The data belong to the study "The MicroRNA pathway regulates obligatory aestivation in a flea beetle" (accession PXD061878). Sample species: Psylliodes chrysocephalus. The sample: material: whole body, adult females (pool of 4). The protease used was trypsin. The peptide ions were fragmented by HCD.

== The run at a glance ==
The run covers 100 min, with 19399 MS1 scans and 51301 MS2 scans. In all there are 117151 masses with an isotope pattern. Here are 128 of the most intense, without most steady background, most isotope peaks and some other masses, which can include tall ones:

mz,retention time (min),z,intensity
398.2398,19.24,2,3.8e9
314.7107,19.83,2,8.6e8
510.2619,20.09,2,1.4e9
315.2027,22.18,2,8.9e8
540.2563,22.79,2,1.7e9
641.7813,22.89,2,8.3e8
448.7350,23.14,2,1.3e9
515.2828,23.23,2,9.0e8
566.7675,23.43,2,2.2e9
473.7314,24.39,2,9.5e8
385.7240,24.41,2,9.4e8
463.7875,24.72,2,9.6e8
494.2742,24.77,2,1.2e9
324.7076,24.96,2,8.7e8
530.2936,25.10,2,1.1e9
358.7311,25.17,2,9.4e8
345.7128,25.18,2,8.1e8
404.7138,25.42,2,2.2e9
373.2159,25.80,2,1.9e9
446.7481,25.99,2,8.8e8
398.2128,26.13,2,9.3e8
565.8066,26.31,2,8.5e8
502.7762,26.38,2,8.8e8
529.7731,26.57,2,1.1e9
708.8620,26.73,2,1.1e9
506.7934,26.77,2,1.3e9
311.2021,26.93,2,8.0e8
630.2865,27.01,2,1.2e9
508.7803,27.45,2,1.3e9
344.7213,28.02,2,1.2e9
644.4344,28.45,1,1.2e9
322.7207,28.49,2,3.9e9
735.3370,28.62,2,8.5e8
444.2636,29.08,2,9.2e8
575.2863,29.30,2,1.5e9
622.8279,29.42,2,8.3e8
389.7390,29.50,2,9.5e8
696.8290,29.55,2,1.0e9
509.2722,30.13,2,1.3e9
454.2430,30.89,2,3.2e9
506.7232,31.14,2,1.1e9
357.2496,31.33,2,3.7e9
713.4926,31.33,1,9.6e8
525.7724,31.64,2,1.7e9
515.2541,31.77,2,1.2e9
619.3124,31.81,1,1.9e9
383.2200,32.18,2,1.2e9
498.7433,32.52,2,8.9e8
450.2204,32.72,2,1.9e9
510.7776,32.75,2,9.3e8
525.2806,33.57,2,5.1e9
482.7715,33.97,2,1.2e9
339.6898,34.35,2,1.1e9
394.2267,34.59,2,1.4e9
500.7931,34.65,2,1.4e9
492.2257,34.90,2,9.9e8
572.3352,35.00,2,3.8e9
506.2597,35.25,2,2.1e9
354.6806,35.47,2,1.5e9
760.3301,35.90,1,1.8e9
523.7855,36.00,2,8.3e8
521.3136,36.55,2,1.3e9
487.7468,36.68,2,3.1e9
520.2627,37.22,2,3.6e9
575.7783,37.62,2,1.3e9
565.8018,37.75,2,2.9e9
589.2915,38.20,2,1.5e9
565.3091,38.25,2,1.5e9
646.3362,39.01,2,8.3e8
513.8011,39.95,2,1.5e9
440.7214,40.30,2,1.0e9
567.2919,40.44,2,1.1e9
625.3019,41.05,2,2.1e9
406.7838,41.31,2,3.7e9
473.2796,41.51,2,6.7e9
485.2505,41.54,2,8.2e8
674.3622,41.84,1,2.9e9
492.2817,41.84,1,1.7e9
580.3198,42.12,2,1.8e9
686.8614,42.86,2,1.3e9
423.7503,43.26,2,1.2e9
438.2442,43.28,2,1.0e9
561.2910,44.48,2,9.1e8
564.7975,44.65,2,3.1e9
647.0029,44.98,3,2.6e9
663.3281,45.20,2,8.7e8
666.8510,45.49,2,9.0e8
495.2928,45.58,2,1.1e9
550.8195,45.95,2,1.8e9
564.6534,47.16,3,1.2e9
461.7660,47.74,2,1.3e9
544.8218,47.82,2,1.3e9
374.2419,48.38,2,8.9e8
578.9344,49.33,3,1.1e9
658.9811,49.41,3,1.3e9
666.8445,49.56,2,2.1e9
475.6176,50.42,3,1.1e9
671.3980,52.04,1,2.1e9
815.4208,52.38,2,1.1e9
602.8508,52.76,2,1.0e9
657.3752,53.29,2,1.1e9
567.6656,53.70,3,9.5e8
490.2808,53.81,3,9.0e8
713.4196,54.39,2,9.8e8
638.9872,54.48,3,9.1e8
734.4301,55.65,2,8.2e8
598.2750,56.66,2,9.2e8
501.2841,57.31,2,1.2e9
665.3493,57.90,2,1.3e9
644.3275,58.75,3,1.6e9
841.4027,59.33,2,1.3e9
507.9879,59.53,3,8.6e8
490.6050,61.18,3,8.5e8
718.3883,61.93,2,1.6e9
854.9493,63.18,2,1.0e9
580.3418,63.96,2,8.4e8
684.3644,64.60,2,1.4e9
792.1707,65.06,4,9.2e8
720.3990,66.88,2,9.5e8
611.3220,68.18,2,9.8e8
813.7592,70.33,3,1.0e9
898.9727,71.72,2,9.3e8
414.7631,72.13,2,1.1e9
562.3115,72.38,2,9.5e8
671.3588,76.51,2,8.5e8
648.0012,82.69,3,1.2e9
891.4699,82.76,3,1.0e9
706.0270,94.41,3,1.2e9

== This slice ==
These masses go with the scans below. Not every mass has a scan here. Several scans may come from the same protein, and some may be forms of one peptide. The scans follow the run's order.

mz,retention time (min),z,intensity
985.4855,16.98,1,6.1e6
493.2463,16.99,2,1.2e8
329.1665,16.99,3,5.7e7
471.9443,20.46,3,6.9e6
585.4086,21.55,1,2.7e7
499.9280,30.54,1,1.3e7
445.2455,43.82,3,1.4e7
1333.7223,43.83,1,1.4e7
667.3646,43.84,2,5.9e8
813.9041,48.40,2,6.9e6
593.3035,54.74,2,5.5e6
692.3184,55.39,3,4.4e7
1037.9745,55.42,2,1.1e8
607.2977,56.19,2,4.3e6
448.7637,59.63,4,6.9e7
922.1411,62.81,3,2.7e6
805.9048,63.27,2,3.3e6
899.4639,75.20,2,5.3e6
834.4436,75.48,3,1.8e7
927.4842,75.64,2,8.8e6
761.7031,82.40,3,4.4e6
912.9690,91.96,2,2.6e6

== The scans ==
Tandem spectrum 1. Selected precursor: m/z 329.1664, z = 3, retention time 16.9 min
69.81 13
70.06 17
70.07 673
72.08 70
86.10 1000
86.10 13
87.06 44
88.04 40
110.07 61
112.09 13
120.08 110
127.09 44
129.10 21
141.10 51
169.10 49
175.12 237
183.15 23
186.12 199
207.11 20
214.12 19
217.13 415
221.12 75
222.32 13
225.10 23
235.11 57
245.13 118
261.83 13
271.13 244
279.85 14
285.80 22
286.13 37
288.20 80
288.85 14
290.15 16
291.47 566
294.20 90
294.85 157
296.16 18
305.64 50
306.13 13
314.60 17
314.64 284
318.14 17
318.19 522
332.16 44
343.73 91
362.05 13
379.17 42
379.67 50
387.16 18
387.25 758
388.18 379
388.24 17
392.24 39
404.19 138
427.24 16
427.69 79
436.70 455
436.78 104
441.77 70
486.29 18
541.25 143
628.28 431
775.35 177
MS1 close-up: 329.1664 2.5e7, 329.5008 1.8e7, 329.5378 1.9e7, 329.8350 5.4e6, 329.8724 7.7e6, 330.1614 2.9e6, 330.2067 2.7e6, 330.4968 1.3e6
Ranked matches:
1. LPFSHNDR | confident
From: arginine kinase (PSYICH_LOCUS4145, A0A9P0CNS8)
Peak assignments:
69.81 13 ?
70.06 17 ?
70.07 673 immonium P
72.08 70 ?
86.10 1000 immonium L/I
86.10 13 ?
87.06 44 immonium N
88.04 40 immonium D
110.07 61 immonium H
112.09 13 immonium R-NH3
120.08 110 immonium F
127.09 44 ?
129.10 21 ?
141.10 51 ?
169.10 49 ?
175.12 237 y1
183.15 23 a2
186.12 199 ?
207.11 20 ?
214.12 19 ?
217.13 415 int PF-CO
221.12 75 ?
222.32 13 ?
225.10 23 int SH
235.11 57 ?
245.13 118 int PF
261.83 13 ?
271.13 244 y4^2
279.85 14 ?
285.80 22 ?
286.13 37 ?
288.20 80 ?
288.85 14 ?
290.15 16 y2
291.47 566 y7^3
294.20 90 ?
294.85 157 ?
296.16 18 ?
305.64 50 y5-H2O^2
306.13 13 y5-NH3^2
314.60 17 ?
314.64 284 y5^2
318.14 17 ?
318.19 522 ?
332.16 44 int PFS
343.73 91 ?
362.05 13 ?
379.17 42 y6-H2O^2
379.67 50 y6-NH3^2
387.16 18 y3-NH3
387.25 758 ?
388.18 379 y6^2
388.24 17 ?
392.24 39 ?
404.19 138 y3
427.24 16 b4-H2O
427.69 79 y7-H2O^2
436.70 455 y7^2
436.78 104 ?
441.77 70 ?
486.29 18 ?
541.25 143 y4
628.28 431 y5
775.35 177 y6

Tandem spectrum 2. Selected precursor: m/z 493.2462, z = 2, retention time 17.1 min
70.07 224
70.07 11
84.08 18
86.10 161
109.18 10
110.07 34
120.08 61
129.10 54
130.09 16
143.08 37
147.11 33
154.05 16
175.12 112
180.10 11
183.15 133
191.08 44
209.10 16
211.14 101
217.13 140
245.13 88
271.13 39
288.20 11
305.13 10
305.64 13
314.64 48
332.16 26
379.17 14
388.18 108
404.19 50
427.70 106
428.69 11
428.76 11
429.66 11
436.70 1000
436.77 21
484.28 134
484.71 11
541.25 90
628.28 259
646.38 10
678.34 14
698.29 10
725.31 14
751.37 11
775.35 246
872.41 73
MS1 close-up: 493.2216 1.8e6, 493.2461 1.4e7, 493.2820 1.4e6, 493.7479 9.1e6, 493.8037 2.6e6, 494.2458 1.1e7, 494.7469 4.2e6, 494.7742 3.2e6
Same neutral mass as scan 1, in a different charge state and at about the same time. Shared peaks include scan 1's y3, y4, y4^2, y5, y5^2, y6, y6^2 and y7^2.
Ranked matches:
1. LPFSHNDR | confident
From: arginine kinase (PSYICH_LOCUS4145, A0A9P0CNS8)
Peak assignments:
70.07 224 immonium P
70.07 11 ?
84.08 18 ?
86.10 161 immonium L/I
109.18 10 ?
110.07 34 immonium H
120.08 61 immonium F
129.10 54 ?
130.09 16 ?
143.08 37 ?
147.11 33 ?
154.05 16 ?
175.12 112 y1
180.10 11 ?
183.15 133 a2
191.08 44 ?
209.10 16 ?
211.14 101 b2
217.13 140 int PF-CO
245.13 88 int PF
271.13 39 y4^2
288.20 11 ?
305.13 10 ?
305.64 13 y5-H2O^2
314.64 48 y5^2
332.16 26 int PFS
379.17 14 y6-H2O^2
388.18 108 y6^2
404.19 50 y3
427.70 106 y7-H2O^2
428.69 11 ?
428.76 11 ?
429.66 11 ?
436.70 1000 y7^2
436.77 21 ?
484.28 134 ?
484.71 11 ?
541.25 90 y4
628.28 259 y5
646.38 10 ?
678.34 14 b6-H2O
698.29 10 int PFSHND
725.31 14 ?
751.37 11 ?
775.35 246 y6
872.41 73 y7

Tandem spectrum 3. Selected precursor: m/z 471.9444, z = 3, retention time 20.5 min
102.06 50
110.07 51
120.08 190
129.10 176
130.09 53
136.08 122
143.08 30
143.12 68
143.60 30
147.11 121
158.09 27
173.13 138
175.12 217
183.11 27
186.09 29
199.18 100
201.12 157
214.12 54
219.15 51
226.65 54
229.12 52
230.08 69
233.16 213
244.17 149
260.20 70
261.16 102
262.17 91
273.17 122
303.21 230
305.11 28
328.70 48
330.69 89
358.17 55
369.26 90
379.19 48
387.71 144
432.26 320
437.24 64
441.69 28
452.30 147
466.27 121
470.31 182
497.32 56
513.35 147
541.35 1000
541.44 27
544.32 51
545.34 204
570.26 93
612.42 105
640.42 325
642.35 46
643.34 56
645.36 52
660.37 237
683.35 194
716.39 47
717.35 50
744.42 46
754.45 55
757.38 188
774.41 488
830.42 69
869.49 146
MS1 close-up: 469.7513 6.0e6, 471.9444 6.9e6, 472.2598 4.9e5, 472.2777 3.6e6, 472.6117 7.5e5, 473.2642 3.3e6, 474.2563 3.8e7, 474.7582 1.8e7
Ranked matches:
1. RLVTAVNDIEKR | confident
From: arginine kinase (PSYICH_LOCUS4145, A0A9P0CNS8)
Peak assignments:
102.06 50 immonium E
110.07 51 ?
120.08 190 ?
129.10 176 ?
130.09 53 ?
136.08 122 ?
143.08 30 ?
143.12 68 ?
143.60 30 y2-NH3^2
147.11 121 ?
158.09 27 y1-NH3
173.13 138 int VT-CO
175.12 217 y1
183.11 27 int VT-H2O
186.09 29 ?
199.18 100 ?
201.12 157 int VT
214.12 54 int VN
219.15 51 ?
226.65 54 b4-H2O^2
229.12 52 int DI
230.08 69 int ND
233.16 213 ?
244.17 149 ?
260.20 70 ?
261.16 102 ?
262.17 91 b5-H2O^2
273.17 122 y4^2
303.21 230 y2
305.11 28 ?
328.70 48 ?
330.69 89 y5^2
358.17 55 ?
369.26 90 b3
379.19 48 y6-NH3^2
387.71 144 y6^2
432.26 320 y3
437.24 64 y7^2
441.69 28 ?
452.30 147 b4-H2O
466.27 121 parent-NH3^3
470.31 182 b4
497.32 56 ?
513.35 147 a5
541.35 1000 b5
541.44 27 ?
544.32 51 ?
545.34 204 y4
570.26 93 ?
612.42 105 a6
640.42 325 b6
642.35 46 y5-H2O
643.34 56 y5-NH3
645.36 52 ?
660.37 237 y5
683.35 194 ?
716.39 47 ?
717.35 50 ?
744.42 46 ?
754.45 55 b7
757.38 188 y6-NH3
774.41 488 y6
830.42 69 ?
869.49 146 b8

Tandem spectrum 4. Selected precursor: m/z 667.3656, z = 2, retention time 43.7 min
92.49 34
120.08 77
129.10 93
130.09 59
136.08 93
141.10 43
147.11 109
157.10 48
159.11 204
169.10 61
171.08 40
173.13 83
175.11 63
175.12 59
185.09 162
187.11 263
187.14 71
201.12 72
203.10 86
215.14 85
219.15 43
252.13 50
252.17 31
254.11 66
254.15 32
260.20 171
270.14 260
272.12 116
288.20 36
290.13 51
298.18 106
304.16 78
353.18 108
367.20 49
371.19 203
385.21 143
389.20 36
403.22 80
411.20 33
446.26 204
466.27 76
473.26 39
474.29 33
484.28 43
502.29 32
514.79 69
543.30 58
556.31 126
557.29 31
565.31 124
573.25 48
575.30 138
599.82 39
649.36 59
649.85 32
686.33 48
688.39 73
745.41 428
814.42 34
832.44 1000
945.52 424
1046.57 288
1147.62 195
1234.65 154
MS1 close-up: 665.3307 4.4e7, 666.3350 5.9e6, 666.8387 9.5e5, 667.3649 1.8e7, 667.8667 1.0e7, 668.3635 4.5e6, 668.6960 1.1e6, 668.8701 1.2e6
Ranked matches:
1. VSTTLSGLEGELK | confident
From: arginine kinase (PSYICH_LOCUS4145, A0A9P0CNS8)
Peak assignments:
92.49 34 ?
120.08 77 ?
129.10 93 y1-H2O
130.09 59 y1-NH3
136.08 93 ?
141.10 43 ?
147.11 109 y1
157.10 48 ?
159.11 204 a2
169.10 61 b2-H2O
171.08 40 ?
173.13 83 int LS-CO
175.11 63 int TT-CO
175.12 59 ?
185.09 162 int TT-H2O
187.11 263 b2
187.14 71 int TL-CO
201.12 72 int LS
203.10 86 int TT
215.14 85 int TL
219.15 43 ?
252.13 50 ?
252.17 31 ?
254.11 66 ?
254.15 32 ?
260.20 171 y2
270.14 260 b3-H2O
272.12 116 int STT-H2O
288.20 36 ?
290.13 51 int STT
298.18 106 ?
304.16 78 ?
353.18 108 ?
367.20 49 ?
371.19 203 b4-H2O
385.21 143 ?
389.20 36 b4
403.22 80 int STTL
411.20 33 ?
446.26 204 y4
466.27 76 ?
473.26 39 y9^2
474.29 33 a5
484.28 43 b5-H2O
502.29 32 b5
514.79 69 y10-H2O^2
543.30 58 ?
556.31 126 ?
557.29 31 y5-H2O
565.31 124 y11-H2O^2
573.25 48 ?
575.30 138 y5
599.82 39 ?
649.36 59 ?
649.85 32 ?
686.33 48 ?
688.39 73 y6
745.41 428 y7
814.42 34 ?
832.44 1000 y8
945.52 424 y9
1046.57 288 y10
1147.62 195 y11
1234.65 154 y12

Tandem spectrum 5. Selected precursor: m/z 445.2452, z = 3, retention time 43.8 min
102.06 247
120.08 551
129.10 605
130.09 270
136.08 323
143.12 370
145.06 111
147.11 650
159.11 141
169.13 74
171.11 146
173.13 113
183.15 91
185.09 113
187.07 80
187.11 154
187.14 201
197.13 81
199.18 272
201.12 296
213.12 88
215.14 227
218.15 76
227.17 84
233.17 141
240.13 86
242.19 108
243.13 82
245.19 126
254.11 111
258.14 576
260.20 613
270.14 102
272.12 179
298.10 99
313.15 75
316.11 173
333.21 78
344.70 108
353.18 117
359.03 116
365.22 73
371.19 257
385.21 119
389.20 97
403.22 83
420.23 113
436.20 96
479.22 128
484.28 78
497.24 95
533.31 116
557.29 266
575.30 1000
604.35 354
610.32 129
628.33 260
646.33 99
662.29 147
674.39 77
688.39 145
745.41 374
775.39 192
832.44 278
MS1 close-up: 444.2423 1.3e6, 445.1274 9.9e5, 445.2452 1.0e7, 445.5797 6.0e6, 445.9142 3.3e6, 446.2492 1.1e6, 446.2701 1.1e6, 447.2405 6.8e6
Same neutral mass as scan 4, at another charge and at about the same time. The peaks in common include scan 4's b2, b4, y1, y2, y5, y6, y7 and y8.
Ranked matches:
1. VSTTLSGLEGELK | confident
From: arginine kinase (PSYICH_LOCUS4145, A0A9P0CNS8)
Peak assignments:
102.06 247 immonium E
120.08 551 ?
129.10 605 y1-H2O
130.09 270 y1-NH3
136.08 323 ?
143.12 370 ?
145.06 111 ?
147.11 650 y1
159.11 141 a2
169.13 74 ?
171.11 146 ?
173.13 113 ?
183.15 91 ?
185.09 113 ?
187.07 80 ?
187.11 154 b2
187.14 201 ?
197.13 81 ?
199.18 272 ?
201.12 296 ?
213.12 88 ?
215.14 227 ?
218.15 76 ?
227.17 84 ?
233.17 141 ?
240.13 86 int LSG-H2O
242.19 108 y2-H2O
243.13 82 ?
245.19 126 ?
254.11 111 ?
258.14 576 int LSG
260.20 613 y2
270.14 102 b3-H2O
272.12 179 ?
298.10 99 int EGE-H2O
313.15 75 ?
316.11 173 int EGE
333.21 78 ?
344.70 108 y6^2
353.18 117 ?
359.03 116 ?
365.22 73 ?
371.19 257 b4-H2O
385.21 119 ?
389.20 97 b4
403.22 83 int STTL
420.23 113 ?
436.20 96 ?
479.22 128 ?
484.28 78 b5-H2O
497.24 95 ?
533.31 116 ?
557.29 266 y5-H2O
575.30 1000 y5
604.35 354 ?
610.32 129 ?
628.33 260 b7-H2O
646.33 99 b7
662.29 147 ?
674.39 77 ?
688.39 145 y6
745.41 374 y7
775.39 192 ?
832.44 278 y8

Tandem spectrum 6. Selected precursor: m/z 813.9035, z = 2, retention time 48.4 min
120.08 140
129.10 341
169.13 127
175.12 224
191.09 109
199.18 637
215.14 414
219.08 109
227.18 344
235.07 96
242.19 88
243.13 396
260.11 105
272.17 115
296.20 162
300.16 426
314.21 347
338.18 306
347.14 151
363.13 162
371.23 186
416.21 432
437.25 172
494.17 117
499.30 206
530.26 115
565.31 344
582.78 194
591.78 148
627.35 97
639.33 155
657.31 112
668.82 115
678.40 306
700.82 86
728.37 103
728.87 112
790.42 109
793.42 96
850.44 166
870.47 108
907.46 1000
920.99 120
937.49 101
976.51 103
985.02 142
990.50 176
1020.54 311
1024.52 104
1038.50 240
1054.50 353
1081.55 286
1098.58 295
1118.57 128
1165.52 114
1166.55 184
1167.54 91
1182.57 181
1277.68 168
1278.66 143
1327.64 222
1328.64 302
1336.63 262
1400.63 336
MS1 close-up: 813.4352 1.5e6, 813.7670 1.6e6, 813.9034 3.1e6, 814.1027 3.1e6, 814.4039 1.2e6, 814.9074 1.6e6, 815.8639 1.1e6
Ranked matches:
1. IISMQM[+15.9949]GGDLGAVYR | confident
From: arginine kinase (PSYICH_LOCUS4145, A0A9P0CNS8)
Peak assignments:
120.08 140 ?
129.10 341 ?
169.13 127 ?
175.12 224 y1
191.09 109 int SM-CO
199.18 637 a2
215.14 414 ?
219.08 109 int SM
227.18 344 b2
235.07 96 ?
242.19 88 ?
243.13 396 ?
260.11 105 int MQ
272.17 115 ?
296.20 162 b3-H2O
300.16 426 ?
314.21 347 b3
338.18 306 y2
347.14 151 int SMQ
363.13 162 ?
371.23 186 ?
416.21 432 ?
437.25 172 y3
494.17 117 int SMQM[+15.9949]
499.30 206 ?
530.26 115 ?
565.31 344 y5
582.78 194 y11-H2O^2
591.78 148 y11^2
627.35 97 ?
639.33 155 ?
657.31 112 y12^2
668.82 115 y13-CH4SO^2
678.40 306 y6
700.82 86 y13^2
728.37 103 ?
728.87 112 ?
790.42 109 ?
793.42 96 y7
850.44 166 y8
870.47 108 ?
907.46 1000 y9
920.99 120 ?
937.49 101 ?
976.51 103 ?
985.02 142 ?
990.50 176 y10-CH4SO
1020.54 311 ?
1024.52 104 ?
1038.50 240 ?
1054.50 353 y10
1081.55 286 ?
1098.58 295 ?
1118.57 128 y11-CH4SO
1165.52 114 y11-NH3
1166.55 184 ?
1167.54 91 ?
1182.57 181 y11
1277.68 168 ?
1278.66 143 ?
1327.64 222 ?
1328.64 302 ?
1336.63 262 y13-CH4SO
1400.63 336 y13

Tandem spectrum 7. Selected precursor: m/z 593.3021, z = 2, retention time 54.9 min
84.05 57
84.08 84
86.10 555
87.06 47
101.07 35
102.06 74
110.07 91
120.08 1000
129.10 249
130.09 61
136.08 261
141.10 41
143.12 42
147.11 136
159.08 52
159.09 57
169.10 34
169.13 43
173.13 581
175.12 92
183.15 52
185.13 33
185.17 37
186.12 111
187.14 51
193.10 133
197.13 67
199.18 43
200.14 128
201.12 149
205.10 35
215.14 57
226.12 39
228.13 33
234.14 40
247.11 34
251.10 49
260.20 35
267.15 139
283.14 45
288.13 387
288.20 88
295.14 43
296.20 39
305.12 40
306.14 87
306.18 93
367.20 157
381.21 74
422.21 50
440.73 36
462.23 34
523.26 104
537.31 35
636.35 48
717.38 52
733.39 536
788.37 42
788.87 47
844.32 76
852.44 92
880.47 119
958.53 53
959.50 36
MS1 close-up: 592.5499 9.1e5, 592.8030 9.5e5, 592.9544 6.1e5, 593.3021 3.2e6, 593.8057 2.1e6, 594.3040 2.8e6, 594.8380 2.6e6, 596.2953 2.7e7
Ranked matches:
1. GTFFPLTGMSK | confident
From: arginine kinase (PSYICH_LOCUS4145, A0A9P0CNS8)
Peak assignments:
84.05 57 ?
84.08 84 immonium K-NH3
86.10 555 immonium L/I
87.06 47 ?
101.07 35 ?
102.06 74 ?
110.07 91 ?
120.08 1000 immonium F
129.10 249 y1-H2O
130.09 61 y1-NH3
136.08 261 ?
141.10 41 ?
143.12 42 ?
147.11 136 y1
159.08 52 b2
159.09 57 ?
169.10 34 ?
169.13 43 ?
173.13 581 ?
175.12 92 ?
183.15 52 ?
185.13 33 ?
185.17 37 ?
186.12 111 ?
187.14 51 int LT-CO
193.10 133 ?
197.13 67 int LT-H2O
199.18 43 ?
200.14 128 ?
201.12 149 ?
205.10 35 ?
215.14 57 int LT
226.12 39 ?
228.13 33 ?
234.14 40 y2
247.11 34 ?
251.10 49 ?
260.20 35 ?
267.15 139 int FF-CO
283.14 45 ?
288.13 387 b3-H2O
288.20 88 ?
295.14 43 int FF
296.20 39 ?
305.12 40 ?
306.14 87 b3
306.18 93 ?
367.20 157 y7^2
381.21 74 ?
422.21 50 y4
440.73 36 y8^2
462.23 34 ?
523.26 104 y5
537.31 35 ?
636.35 48 ?
717.38 52 ?
733.39 536 y7
788.37 42 ?
788.87 47 ?
844.32 76 ?
852.44 92 ?
880.47 119 y8
958.53 53 ?
959.50 36 ?

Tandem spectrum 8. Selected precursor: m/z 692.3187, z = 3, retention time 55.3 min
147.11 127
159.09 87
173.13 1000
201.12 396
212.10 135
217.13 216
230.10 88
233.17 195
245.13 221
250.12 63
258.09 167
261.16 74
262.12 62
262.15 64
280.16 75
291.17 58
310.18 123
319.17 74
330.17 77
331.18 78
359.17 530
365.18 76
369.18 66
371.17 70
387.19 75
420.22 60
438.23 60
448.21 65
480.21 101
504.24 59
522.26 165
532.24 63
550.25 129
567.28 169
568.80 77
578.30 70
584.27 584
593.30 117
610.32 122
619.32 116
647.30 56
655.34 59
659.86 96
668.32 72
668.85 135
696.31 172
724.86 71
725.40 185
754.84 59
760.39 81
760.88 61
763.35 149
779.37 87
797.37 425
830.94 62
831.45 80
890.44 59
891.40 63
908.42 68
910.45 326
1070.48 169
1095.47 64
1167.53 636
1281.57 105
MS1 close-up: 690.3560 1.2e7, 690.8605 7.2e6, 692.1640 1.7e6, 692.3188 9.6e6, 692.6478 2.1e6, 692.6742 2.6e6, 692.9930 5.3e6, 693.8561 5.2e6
Ranked matches:
1. SLEGYPFNPC[+57.0215]LTEEQYK | confident
From: arginine kinase (PSYICH_LOCUS4145, A0A9P0CNS8)
Peak assignments:
147.11 127 y1
159.09 87 ?
173.13 1000 a2
201.12 396 b2
212.10 135 int NP
217.13 216 int PF-CO
230.10 88 int PC[+57.0215]-CO
233.17 195 ?
245.13 221 int PF
250.12 63 ?
258.09 167 int PC[+57.0215]
261.16 74 ?
262.12 62 int FN
262.15 64 ?
280.16 75 ?
291.17 58 ?
310.18 123 y2
319.17 74 ?
330.17 77 b3
331.18 78 ?
359.17 530 int PFN
365.18 76 ?
369.18 66 b4-H2O
371.17 70 int PC[+57.0215]L
387.19 75 b4
420.22 60 y3-H2O
438.23 60 y3
448.21 65 ?
480.21 101 ?
504.24 59 ?
522.26 165 a5
532.24 63 b5-H2O
550.25 129 b5
567.28 169 y4
568.80 77 ?
578.30 70 ?
584.27 584 y9^2
593.30 117 ?
610.32 122 ?
619.32 116 ?
647.30 56 b6
655.34 59 ?
659.86 96 ?
668.32 72 ?
668.85 135 ?
696.31 172 y5
724.86 71 ?
725.40 185 ?
754.84 59 y12-NH3^2
760.39 81 ?
760.88 61 ?
763.35 149 y12^2
779.37 87 ?
797.37 425 y6
830.94 62 ?
831.45 80 ?
890.44 59 ?
891.40 63 ?
908.42 68 b8
910.45 326 y7
1070.48 169 y8
1095.47 64 ?
1167.53 636 y9
1281.57 105 y10

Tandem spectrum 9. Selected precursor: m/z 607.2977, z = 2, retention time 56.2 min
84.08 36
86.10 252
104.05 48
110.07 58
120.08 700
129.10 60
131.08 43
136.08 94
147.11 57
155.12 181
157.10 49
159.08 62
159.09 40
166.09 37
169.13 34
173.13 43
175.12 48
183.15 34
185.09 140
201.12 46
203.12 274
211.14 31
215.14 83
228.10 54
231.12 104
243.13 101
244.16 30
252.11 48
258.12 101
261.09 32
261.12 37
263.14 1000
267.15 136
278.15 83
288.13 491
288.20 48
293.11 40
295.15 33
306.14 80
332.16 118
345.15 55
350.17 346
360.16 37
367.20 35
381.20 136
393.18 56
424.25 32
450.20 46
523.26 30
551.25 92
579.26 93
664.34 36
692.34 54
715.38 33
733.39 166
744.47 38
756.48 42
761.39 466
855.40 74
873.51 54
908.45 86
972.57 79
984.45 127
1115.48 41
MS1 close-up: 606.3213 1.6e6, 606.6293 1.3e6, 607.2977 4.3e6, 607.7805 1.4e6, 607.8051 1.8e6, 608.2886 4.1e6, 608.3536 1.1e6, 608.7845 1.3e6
Compared with scan 7, the neutral mass is about 27.99 Da heavier. Shared peaks include that scan's b2, b3 and y1. Shifted by that mass, divided by the ion's charge: scan 7's y4 to 450.20, y5 to 551.25, y7 to 761.39, y7^2 to 381.20, y8 to 908.45.
Ranked matches:
1. GTFFPLTGMS[+27.9949]K | probable
From: arginine kinase (PSYICH_LOCUS4145, A0A9P0CNS8)
Peak assignments:
84.08 36 immonium K-NH3
86.10 252 immonium L/I
104.05 48 immonium M
110.07 58 ?
120.08 700 immonium F
129.10 60 y1-H2O
131.08 43 a2
136.08 94 ?
147.11 57 y1
155.12 181 ?
157.10 49 ?
159.08 62 b2
159.09 40 ?
166.09 37 ?
169.13 34 ?
173.13 43 ?
175.12 48 ?
183.15 34 ?
185.09 140 ?
201.12 46 ?
203.12 274 ?
211.14 31 ?
215.14 83 ?
228.10 54 ?
231.12 104 ?
243.13 101 ?
244.16 30 ?
252.11 48 ?
258.12 101 ?
261.09 32 ?
261.12 37 ?
263.14 1000 ?
267.15 136 ?
278.15 83 a3
288.13 491 b3-H2O
288.20 48 ?
293.11 40 ?
295.15 33 ?
306.14 80 b3
332.16 118 ?
345.15 55 ?
350.17 346 ?
360.16 37 ?
367.20 35 ?
381.20 136 y7^2
393.18 56 y3
424.25 32 ?
450.20 46 y4
523.26 30 ?
551.25 92 y5
579.26 93 ?
664.34 36 y6
692.34 54 ?
715.38 33 ?
733.39 166 ?
744.47 38 ?
756.48 42 ?
761.39 466 y7
855.40 74 ?
873.51 54 ?
908.45 86 y8
972.57 79 ?
984.45 127 ?
1115.48 41 ?

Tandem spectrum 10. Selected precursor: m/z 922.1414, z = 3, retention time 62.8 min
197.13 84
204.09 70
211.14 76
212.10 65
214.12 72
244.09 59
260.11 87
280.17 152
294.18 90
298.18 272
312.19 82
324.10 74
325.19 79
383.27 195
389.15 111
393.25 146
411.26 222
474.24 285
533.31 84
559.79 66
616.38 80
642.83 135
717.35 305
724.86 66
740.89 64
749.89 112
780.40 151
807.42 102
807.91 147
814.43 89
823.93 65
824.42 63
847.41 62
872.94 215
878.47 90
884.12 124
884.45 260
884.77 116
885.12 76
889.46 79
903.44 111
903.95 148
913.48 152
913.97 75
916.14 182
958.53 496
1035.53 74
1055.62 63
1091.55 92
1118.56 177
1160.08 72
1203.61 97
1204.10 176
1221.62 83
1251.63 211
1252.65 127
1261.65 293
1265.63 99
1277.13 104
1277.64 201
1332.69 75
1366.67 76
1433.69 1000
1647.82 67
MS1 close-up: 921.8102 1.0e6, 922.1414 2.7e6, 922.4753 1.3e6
Ranked matches:
1. LPFSHNDRLGFLTFC[+57.0215]PTNLGTTVR with an M+1 precursor | probable
From: arginine kinase (PSYICH_LOCUS4145, A0A9P0CNS8)
Peak assignments:
197.13 84 ?
204.09 70 ?
211.14 76 b2
212.10 65 ?
214.12 72 ?
244.09 59 ?
260.11 87 ?
280.17 152 ?
294.18 90 ?
298.18 272 ?
312.19 82 ?
324.10 74 ?
325.19 79 ?
383.27 195 ?
389.15 111 ?
393.25 146 ?
411.26 222 ?
474.24 285 ?
533.31 84 y5
559.79 66 y10^2
616.38 80 ?
642.83 135 b11^2
717.35 305 ?
724.86 66 ?
740.89 64 b13-H2O^2
749.89 112 b13^2
780.40 151 ?
807.42 102 ?
807.91 147 ?
814.43 89 b14-H2O^2
823.93 65 ?
824.42 63 ?
847.41 62 ?
872.94 215 ?
878.47 90 ?
884.12 124 ?
884.45 260 ?
884.77 116 ?
885.12 76 ?
889.46 79 ?
903.44 111 b15^2
903.95 148 b15^2 iso1
913.48 152 ?
913.97 75 ?
916.14 182 parent-NH3^3
958.53 496 y9
1035.53 74 ?
1055.62 63 ?
1091.55 92 y19^2
1118.56 177 y10
1160.08 72 y20^2
1203.61 97 y21^2
1204.10 176 y21^2 iso1
1221.62 83 ?
1251.63 211 ?
1252.65 127 ?
1261.65 293 ?
1265.63 99 y11
1277.13 104 y22^2
1277.64 201 y22^2 iso1
1332.69 75 ?
1366.67 76 y12
1433.69 1000 ?
1647.82 67 ?

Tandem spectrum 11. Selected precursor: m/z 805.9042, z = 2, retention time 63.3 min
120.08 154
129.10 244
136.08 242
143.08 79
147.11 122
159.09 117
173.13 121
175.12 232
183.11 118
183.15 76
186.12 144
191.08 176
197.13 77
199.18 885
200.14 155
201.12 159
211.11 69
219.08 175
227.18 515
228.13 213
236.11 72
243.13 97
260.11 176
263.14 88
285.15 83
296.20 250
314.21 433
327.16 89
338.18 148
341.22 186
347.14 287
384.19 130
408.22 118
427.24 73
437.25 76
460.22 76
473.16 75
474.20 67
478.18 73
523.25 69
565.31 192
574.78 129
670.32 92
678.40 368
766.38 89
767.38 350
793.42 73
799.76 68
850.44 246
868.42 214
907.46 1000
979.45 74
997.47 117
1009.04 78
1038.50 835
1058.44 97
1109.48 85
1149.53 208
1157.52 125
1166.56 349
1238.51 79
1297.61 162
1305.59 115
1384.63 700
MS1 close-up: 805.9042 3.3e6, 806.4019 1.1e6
Against scan 6, the neutral mass is about 16.00 Da lighter. Recurring here: that scan's y1, y2, y3, y5, y6, y7, y8 and y9. Shifted by that mass: scan 6's y10 to 1038.50, y11 to 1166.56, y13 to 1384.63.
Ranked matches:
1. IISMQMGGDLGAVYR | confident
From: arginine kinase (PSYICH_LOCUS4145, A0A9P0CNS8)
Peak assignments:
120.08 154 ?
129.10 244 ?
136.08 242 immonium Y
143.08 79 ?
147.11 122 ?
159.09 117 ?
173.13 121 int IS-CO
175.12 232 y1
183.11 118 int IS-H2O
183.15 76 ?
186.12 144 ?
191.08 176 int SM-CO
197.13 77 ?
199.18 885 a2
200.14 155 ?
201.12 159 int IS
211.11 69 ?
219.08 175 int SM
227.18 515 b2
228.13 213 int GAV
236.11 72 ?
243.13 97 ?
260.11 176 int MQ
263.14 88 int VY
285.15 83 ?
296.20 250 b3-H2O
314.21 433 b3
327.16 89 ?
338.18 148 y2
341.22 186 int LGAV
347.14 287 int SMQ
384.19 130 ?
408.22 118 ?
427.24 73 b4-H2O
437.25 76 y3
460.22 76 int ISMQ
473.16 75 ?
474.20 67 ?
478.18 73 int SMQM
523.25 69 ?
565.31 192 y5
574.78 129 y11-H2O^2
670.32 92 ?
678.40 368 y6
766.38 89 ?
767.38 350 ?
793.42 73 y7
799.76 68 ?
850.44 246 y8
868.42 214 ?
907.46 1000 y9
979.45 74 ?
997.47 117 ?
1009.04 78 ?
1038.50 835 y10
1058.44 97 ?
1109.48 85 ?
1149.53 208 y11-NH3
1157.52 125 b12-NH3
1166.56 349 y11
1238.51 79 ?
1297.61 162 y12
1305.59 115 ?
1384.63 700 y13

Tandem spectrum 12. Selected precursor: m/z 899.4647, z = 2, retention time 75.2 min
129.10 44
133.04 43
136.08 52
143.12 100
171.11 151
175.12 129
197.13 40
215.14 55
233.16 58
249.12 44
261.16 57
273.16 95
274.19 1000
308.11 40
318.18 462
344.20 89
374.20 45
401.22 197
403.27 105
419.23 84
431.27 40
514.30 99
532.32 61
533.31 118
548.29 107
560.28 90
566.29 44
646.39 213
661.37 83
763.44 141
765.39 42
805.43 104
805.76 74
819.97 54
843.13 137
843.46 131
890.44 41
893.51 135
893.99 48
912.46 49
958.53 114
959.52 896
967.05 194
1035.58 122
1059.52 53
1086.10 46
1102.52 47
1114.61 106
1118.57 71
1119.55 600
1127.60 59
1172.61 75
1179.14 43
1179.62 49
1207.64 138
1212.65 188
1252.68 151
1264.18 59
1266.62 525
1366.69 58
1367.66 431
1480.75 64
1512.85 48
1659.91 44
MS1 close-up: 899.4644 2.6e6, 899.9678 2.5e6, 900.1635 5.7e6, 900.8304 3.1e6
Ranked matches:
1. LGFLTFC[+57.0215]PTN[+0.9840]LGTTVR | probable
From: arginine kinase (PSYICH_LOCUS4145, A0A9P0CNS8)
Peak assignments:
129.10 44 ?
133.04 43 immonium C(cam)
136.08 52 ?
143.12 100 a2
171.11 151 b2
175.12 129 y1
197.13 40 int LT-H2O
215.14 55 int LT
233.16 58 int FL-CO
249.12 44 int TF
261.16 57 int FL
273.16 95 ?
274.19 1000 y2
308.11 40 int FC[+57.0215]
318.18 462 b3
344.20 89 ?
374.20 45 ?
401.22 197 ?
403.27 105 ?
419.23 84 int GFLT
431.27 40 ?
514.30 99 b5-H2O
532.32 61 b5
533.31 118 y5
548.29 107 ?
560.28 90 y10^2
566.29 44 ?
646.39 213 y6
661.37 83 b6-H2O
763.44 141 ?
765.39 42 ?
805.43 104 ?
805.76 74 ?
819.97 54 ?
843.13 137 ?
843.46 131 ?
890.44 41 ?
893.51 135 ?
893.99 48 ?
912.46 49 ?
958.53 114 ?
959.52 896 y9
967.05 194 ?
1035.58 122 ?
1059.52 53 ?
1086.10 46 ?
1102.52 47 y10-NH3
1114.61 106 ?
1118.57 71 ?
1119.55 600 y10
1127.60 59 ?
1172.61 75 ?
1179.14 43 ?
1179.62 49 ?
1207.64 138 ?
1212.65 188 ?
1252.68 151 ?
1264.18 59 ?
1266.62 525 y11
1366.69 58 ?
1367.66 431 y12
1480.75 64 y13
1512.85 48 ?
1659.91 44 ?

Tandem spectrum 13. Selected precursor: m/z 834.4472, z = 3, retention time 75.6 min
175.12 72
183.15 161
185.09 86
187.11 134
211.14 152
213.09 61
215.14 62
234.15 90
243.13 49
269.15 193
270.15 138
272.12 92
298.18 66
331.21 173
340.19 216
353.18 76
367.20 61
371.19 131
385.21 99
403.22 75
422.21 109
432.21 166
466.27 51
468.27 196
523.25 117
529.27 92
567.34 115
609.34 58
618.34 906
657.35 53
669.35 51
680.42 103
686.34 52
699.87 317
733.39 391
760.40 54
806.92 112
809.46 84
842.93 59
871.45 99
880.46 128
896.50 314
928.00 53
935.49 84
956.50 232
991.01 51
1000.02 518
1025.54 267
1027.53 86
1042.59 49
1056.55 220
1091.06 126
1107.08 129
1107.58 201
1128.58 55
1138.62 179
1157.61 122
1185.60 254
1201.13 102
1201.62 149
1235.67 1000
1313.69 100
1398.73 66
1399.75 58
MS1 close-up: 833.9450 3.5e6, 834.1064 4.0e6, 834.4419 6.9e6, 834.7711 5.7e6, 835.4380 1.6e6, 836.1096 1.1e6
Ranked matches:
1. VSTTLSGLEGELKGTFFPLTGMSK with an M+1 precursor | probable
From: arginine kinase (PSYICH_LOCUS4145, A0A9P0CNS8)
Peak assignments:
175.12 72 ?
183.15 161 ?
185.09 86 ?
187.11 134 b2
211.14 152 ?
213.09 61 ?
215.14 62 ?
234.15 90 y2
243.13 49 ?
269.15 193 ?
270.15 138 b3-H2O
272.12 92 ?
298.18 66 ?
331.21 173 ?
340.19 216 ?
353.18 76 ?
367.20 61 y7^2
371.19 131 b4-H2O
385.21 99 ?
403.22 75 int STTL
422.21 109 y4
432.21 166 ?
466.27 51 ?
468.27 196 ?
523.25 117 y5
529.27 92 ?
567.34 115 ?
609.34 58 ?
618.34 906 ?
657.35 53 y12^2
669.35 51 ?
680.42 103 ?
686.34 52 ?
699.87 317 ?
733.39 391 y7
760.40 54 ?
806.92 112 y15^2
809.46 84 ?
842.93 59 ?
871.45 99 y16^2
880.46 128 y8
896.50 314 ?
928.00 53 y17^2
935.49 84 ?
956.50 232 y18^2
991.01 51 y19-H2O^2
1000.02 518 y19^2
1025.54 267 ?
1027.53 86 y9
1042.59 49 ?
1056.55 220 y20^2
1091.06 126 ?
1107.08 129 y21^2
1107.58 201 y21^2 iso1
1128.58 55 y10
1138.62 179 ?
1157.61 122 y22^2
1185.60 254 y11
1201.13 102 y23^2
1201.62 149 ?
1235.67 1000 ?
1313.69 100 y12
1398.73 66 ?
1399.75 58 ?

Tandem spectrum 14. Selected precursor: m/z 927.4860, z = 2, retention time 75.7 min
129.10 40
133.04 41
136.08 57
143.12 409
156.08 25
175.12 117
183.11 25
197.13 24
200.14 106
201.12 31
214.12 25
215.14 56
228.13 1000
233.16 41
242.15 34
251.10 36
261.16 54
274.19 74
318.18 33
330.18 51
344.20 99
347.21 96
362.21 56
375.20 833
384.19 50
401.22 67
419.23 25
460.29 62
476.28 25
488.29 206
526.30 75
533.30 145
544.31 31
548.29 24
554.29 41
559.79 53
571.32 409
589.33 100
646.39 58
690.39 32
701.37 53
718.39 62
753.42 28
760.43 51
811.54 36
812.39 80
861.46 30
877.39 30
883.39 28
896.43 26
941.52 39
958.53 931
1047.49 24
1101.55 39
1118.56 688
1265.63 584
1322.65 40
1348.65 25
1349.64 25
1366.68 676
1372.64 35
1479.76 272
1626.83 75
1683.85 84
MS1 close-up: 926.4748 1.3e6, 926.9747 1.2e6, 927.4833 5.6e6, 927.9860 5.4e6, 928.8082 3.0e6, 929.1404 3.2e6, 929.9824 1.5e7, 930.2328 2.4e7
Against scan 12, this peptide measures about 56.04 Da heavier. Recurring here: scan 12's y1, y2, y5 and y6.
Ranked matches:
1. [+57.0215]-LGFLTFC[+57.0215]PTNLGTTVR | probable
From: arginine kinase (PSYICH_LOCUS4145, A0A9P0CNS8)
Peak assignments:
129.10 40 ?
133.04 41 immonium C(cam)
136.08 57 ?
143.12 409 a1
156.08 25 ?
175.12 117 y1
183.11 25 int TV-H2O
197.13 24 int LT-H2O
200.14 106 a2
201.12 31 int TV
214.12 25 ?
215.14 56 int LT
228.13 1000 b2
233.16 41 int FL-CO
242.15 34 ?
251.10 36 ?
261.16 54 int FL
274.19 74 y2
318.18 33 int GFL
330.18 51 ?
344.20 99 int FLT-H2O
347.21 96 a3
362.21 56 int FLT
375.20 833 b3
384.19 50 ?
401.22 67 ?
419.23 25 int GFLT
460.29 62 a4
476.28 25 y4
488.29 206 b4
526.30 75 ?
533.30 145 y5
544.31 31 ?
548.29 24 ?
554.29 41 ?
559.79 53 y10^2
571.32 409 b5-H2O
589.33 100 b5
646.39 58 y6
690.39 32 ?
701.37 53 ?
718.39 62 b6-H2O
753.42 28 ?
760.43 51 y7
811.54 36 ?
812.39 80 ?
861.46 30 ?
877.39 30 ?
883.39 28 ?
896.43 26 b7
941.52 39 ?
958.53 931 y9
1047.49 24 ?
1101.55 39 y10-NH3
1118.56 688 y10
1265.63 584 y11
1322.65 40 ?
1348.65 25 ?
1349.64 25 y12-NH3
1366.68 676 y12
1372.64 35 ?
1479.76 272 y13
1626.83 75 y14
1683.85 84 y15

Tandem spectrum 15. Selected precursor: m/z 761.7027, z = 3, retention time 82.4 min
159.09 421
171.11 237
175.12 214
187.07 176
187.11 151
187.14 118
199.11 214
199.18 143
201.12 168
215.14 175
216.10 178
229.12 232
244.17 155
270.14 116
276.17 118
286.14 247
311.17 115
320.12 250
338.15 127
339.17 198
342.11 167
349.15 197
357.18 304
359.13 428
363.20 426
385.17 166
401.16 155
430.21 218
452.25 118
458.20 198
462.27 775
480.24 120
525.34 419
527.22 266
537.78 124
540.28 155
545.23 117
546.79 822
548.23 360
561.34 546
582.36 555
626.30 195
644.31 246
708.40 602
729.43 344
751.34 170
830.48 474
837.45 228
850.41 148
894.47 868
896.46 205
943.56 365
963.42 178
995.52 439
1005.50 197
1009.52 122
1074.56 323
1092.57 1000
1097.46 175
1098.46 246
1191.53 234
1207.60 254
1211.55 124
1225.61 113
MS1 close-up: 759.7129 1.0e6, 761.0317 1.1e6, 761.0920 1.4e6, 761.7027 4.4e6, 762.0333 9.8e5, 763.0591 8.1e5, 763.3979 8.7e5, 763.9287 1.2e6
Ranked matches:
1. WGDVSVFGDLDPTGEFVVSTR | confident
From: arginine kinase (PSYICH_LOCUS4145, A0A9P0CNS8)
Peak assignments:
159.09 421 immonium W
171.11 237 int PT-CO
175.12 214 y1
187.07 176 int GE
187.11 151 int VS
187.14 118 ?
199.11 214 int PT
199.18 143 ?
201.12 168 int DL-CO
215.14 175 ?
216.10 178 ?
229.12 232 int DL
244.17 155 ?
270.14 116 ?
276.17 118 y2
286.14 247 int GDL
311.17 115 ?
320.12 250 int FGD
338.15 127 ?
339.17 198 ?
342.11 167 ?
349.15 197 ?
357.18 304 ?
359.13 428 b3
363.20 426 y3
385.17 166 int PTGE
401.16 155 int GDLD
430.21 218 a4
452.25 118 ?
458.20 198 b4
462.27 775 y4
480.24 120 ?
525.34 419 ?
527.22 266 b5-H2O
537.78 124 y10-H2O^2
540.28 155 ?
545.23 117 b5
546.79 822 y10^2
548.23 360 ?
561.34 546 y5
582.36 555 ?
626.30 195 b6-H2O
644.31 246 b6
708.40 602 y6
729.43 344 ?
751.34 170 ?
830.48 474 ?
837.45 228 y7
850.41 148 ?
894.47 868 y8
896.46 205 ?
943.56 365 ?
963.42 178 b9
995.52 439 y9
1005.50 197 ?
1009.52 122 ?
1074.56 323 y10-H2O
1092.57 1000 y10
1097.46 175 ?
1098.46 246 ?
1191.53 234 b11
1207.60 254 y11
1211.55 124 ?
1225.61 113 ?

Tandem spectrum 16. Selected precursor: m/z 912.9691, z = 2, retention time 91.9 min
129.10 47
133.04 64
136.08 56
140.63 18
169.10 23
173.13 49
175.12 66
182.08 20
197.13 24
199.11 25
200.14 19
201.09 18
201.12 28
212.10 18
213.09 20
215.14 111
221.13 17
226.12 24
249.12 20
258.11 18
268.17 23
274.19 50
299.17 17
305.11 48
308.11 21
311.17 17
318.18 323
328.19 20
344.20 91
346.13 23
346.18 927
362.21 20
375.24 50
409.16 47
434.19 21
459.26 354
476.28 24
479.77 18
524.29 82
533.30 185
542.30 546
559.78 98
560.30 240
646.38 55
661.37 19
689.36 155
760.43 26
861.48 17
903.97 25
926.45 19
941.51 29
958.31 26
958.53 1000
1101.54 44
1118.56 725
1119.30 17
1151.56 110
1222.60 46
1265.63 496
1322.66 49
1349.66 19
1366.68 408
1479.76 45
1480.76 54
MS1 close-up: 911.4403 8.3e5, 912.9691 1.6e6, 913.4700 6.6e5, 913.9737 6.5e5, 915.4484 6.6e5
Against scan 14, the neutral mass is about 29.03 Da lighter. The peaks in common include that scan's y6, y7, y9, y10, y10^2, y11, y12 and y13. Shifted by that mass: scan 14's b3 to 346.18, b4 to 459.26, b5 to 560.30.
Ranked matches:
1. [+27.9949]-LGFLTFC[+57.0215]PTNLGTTVR | probable
From: arginine kinase (PSYICH_LOCUS4145, A0A9P0CNS8)
Peak assignments:
129.10 47 ?
133.04 64 immonium C(cam)
136.08 56 ?
140.63 18 ?
169.10 23 ?
173.13 49 int TV-CO
175.12 66 y1
182.08 20 ?
197.13 24 int LT-H2O
199.11 25 b2
200.14 19 ?
201.09 18 ?
201.12 28 int TV
212.10 18 ?
213.09 20 ?
215.14 111 int LT
221.13 17 int TF-CO
226.12 24 ?
249.12 20 int TF
258.11 18 ?
268.17 23 ?
274.19 50 y2
299.17 17 ?
305.11 48 ?
308.11 21 int FC[+57.0215]
311.17 17 ?
318.18 323 a3
328.19 20 ?
344.20 91 int FLT-H2O
346.13 23 ?
346.18 927 b3
362.21 20 int FLT
375.24 50 y3
409.16 47 int TFC[+57.0215]
434.19 21 ?
459.26 354 b4
476.28 24 y4
479.77 18 y9^2
524.29 82 ?
533.30 185 y5
542.30 546 b5-H2O
559.78 98 y10^2
560.30 240 b5
646.38 55 y6
661.37 19 ?
689.36 155 b6-H2O
760.43 26 y7
861.48 17 y8
903.97 25 parent-H2O^2
926.45 19 ?
941.51 29 y9-NH3
958.31 26 ?
958.53 1000 y9
1101.54 44 y10-NH3
1118.56 725 y10
1119.30 17 ?
1151.56 110 ?
1222.60 46 ?
1265.63 496 y11
1322.66 49 ?
1349.66 19 b12
1366.68 408 y12
1479.76 45 y13
1480.76 54 y13 iso1

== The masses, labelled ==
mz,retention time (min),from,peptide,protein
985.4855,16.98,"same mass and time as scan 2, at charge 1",LPFSHNDR,arginine kinase (A0A9P0CNS8)
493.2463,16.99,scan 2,LPFSHNDR,arginine kinase (A0A9P0CNS8)
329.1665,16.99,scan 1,LPFSHNDR,arginine kinase (A0A9P0CNS8)
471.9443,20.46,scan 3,RLVTAVNDIEKR,arginine kinase (A0A9P0CNS8)
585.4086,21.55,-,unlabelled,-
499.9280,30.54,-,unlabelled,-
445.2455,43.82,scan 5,VSTTLSGLEGELK,arginine kinase (A0A9P0CNS8)
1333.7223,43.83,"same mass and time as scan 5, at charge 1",VSTTLSGLEGELK,arginine kinase (A0A9P0CNS8)
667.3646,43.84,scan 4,VSTTLSGLEGELK,arginine kinase (A0A9P0CNS8)
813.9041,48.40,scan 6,IISMQM[+15.9949]GGDLGAVYR,arginine kinase (A0A9P0CNS8)
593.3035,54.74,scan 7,GTFFPLTGMSK,arginine kinase (A0A9P0CNS8)
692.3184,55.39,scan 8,SLEGYPFNPC[+57.0215]LTEEQYK,arginine kinase (A0A9P0CNS8)
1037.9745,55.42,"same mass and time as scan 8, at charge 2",SLEGYPFNPC[+57.0215]LTEEQYK,arginine kinase (A0A9P0CNS8)
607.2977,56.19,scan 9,GTFFPLTGMS[+27.9949]K,arginine kinase (A0A9P0CNS8)
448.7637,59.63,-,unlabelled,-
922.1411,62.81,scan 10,LPFSHNDRLGFLTFC[+57.0215]PTNLGTTVR with an M+1 precursor,arginine kinase (A0A9P0CNS8)
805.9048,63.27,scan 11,IISMQMGGDLGAVYR,arginine kinase (A0A9P0CNS8)
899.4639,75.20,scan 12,LGFLTFC[+57.0215]PTN[+0.9840]LGTTVR,arginine kinase (A0A9P0CNS8)
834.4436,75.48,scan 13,VSTTLSGLEGELKGTFFPLTGMSK with an M+1 precursor,arginine kinase (A0A9P0CNS8)
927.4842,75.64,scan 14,[+57.0215]-LGFLTFC[+57.0215]PTNLGTTVR,arginine kinase (A0A9P0CNS8)
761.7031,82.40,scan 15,WGDVSVFGDLDPTGEFVVSTR,arginine kinase (A0A9P0CNS8)
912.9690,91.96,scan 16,[+27.9949]-LGFLTFC[+57.0215]PTNLGTTVR,arginine kinase (A0A9P0CNS8)

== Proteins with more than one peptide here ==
- Scans 1, 2, 3, 4, 5, 6, 7, 8, 9, 10, 11, 12, 13, 14, 15 and 16: 10 peptides of arginine kinase (PSYICH_LOCUS4145, A0A9P0CNS8). These scans cover residues 104-124, 130-146, 152-175 and 230-280 of its 356 residues.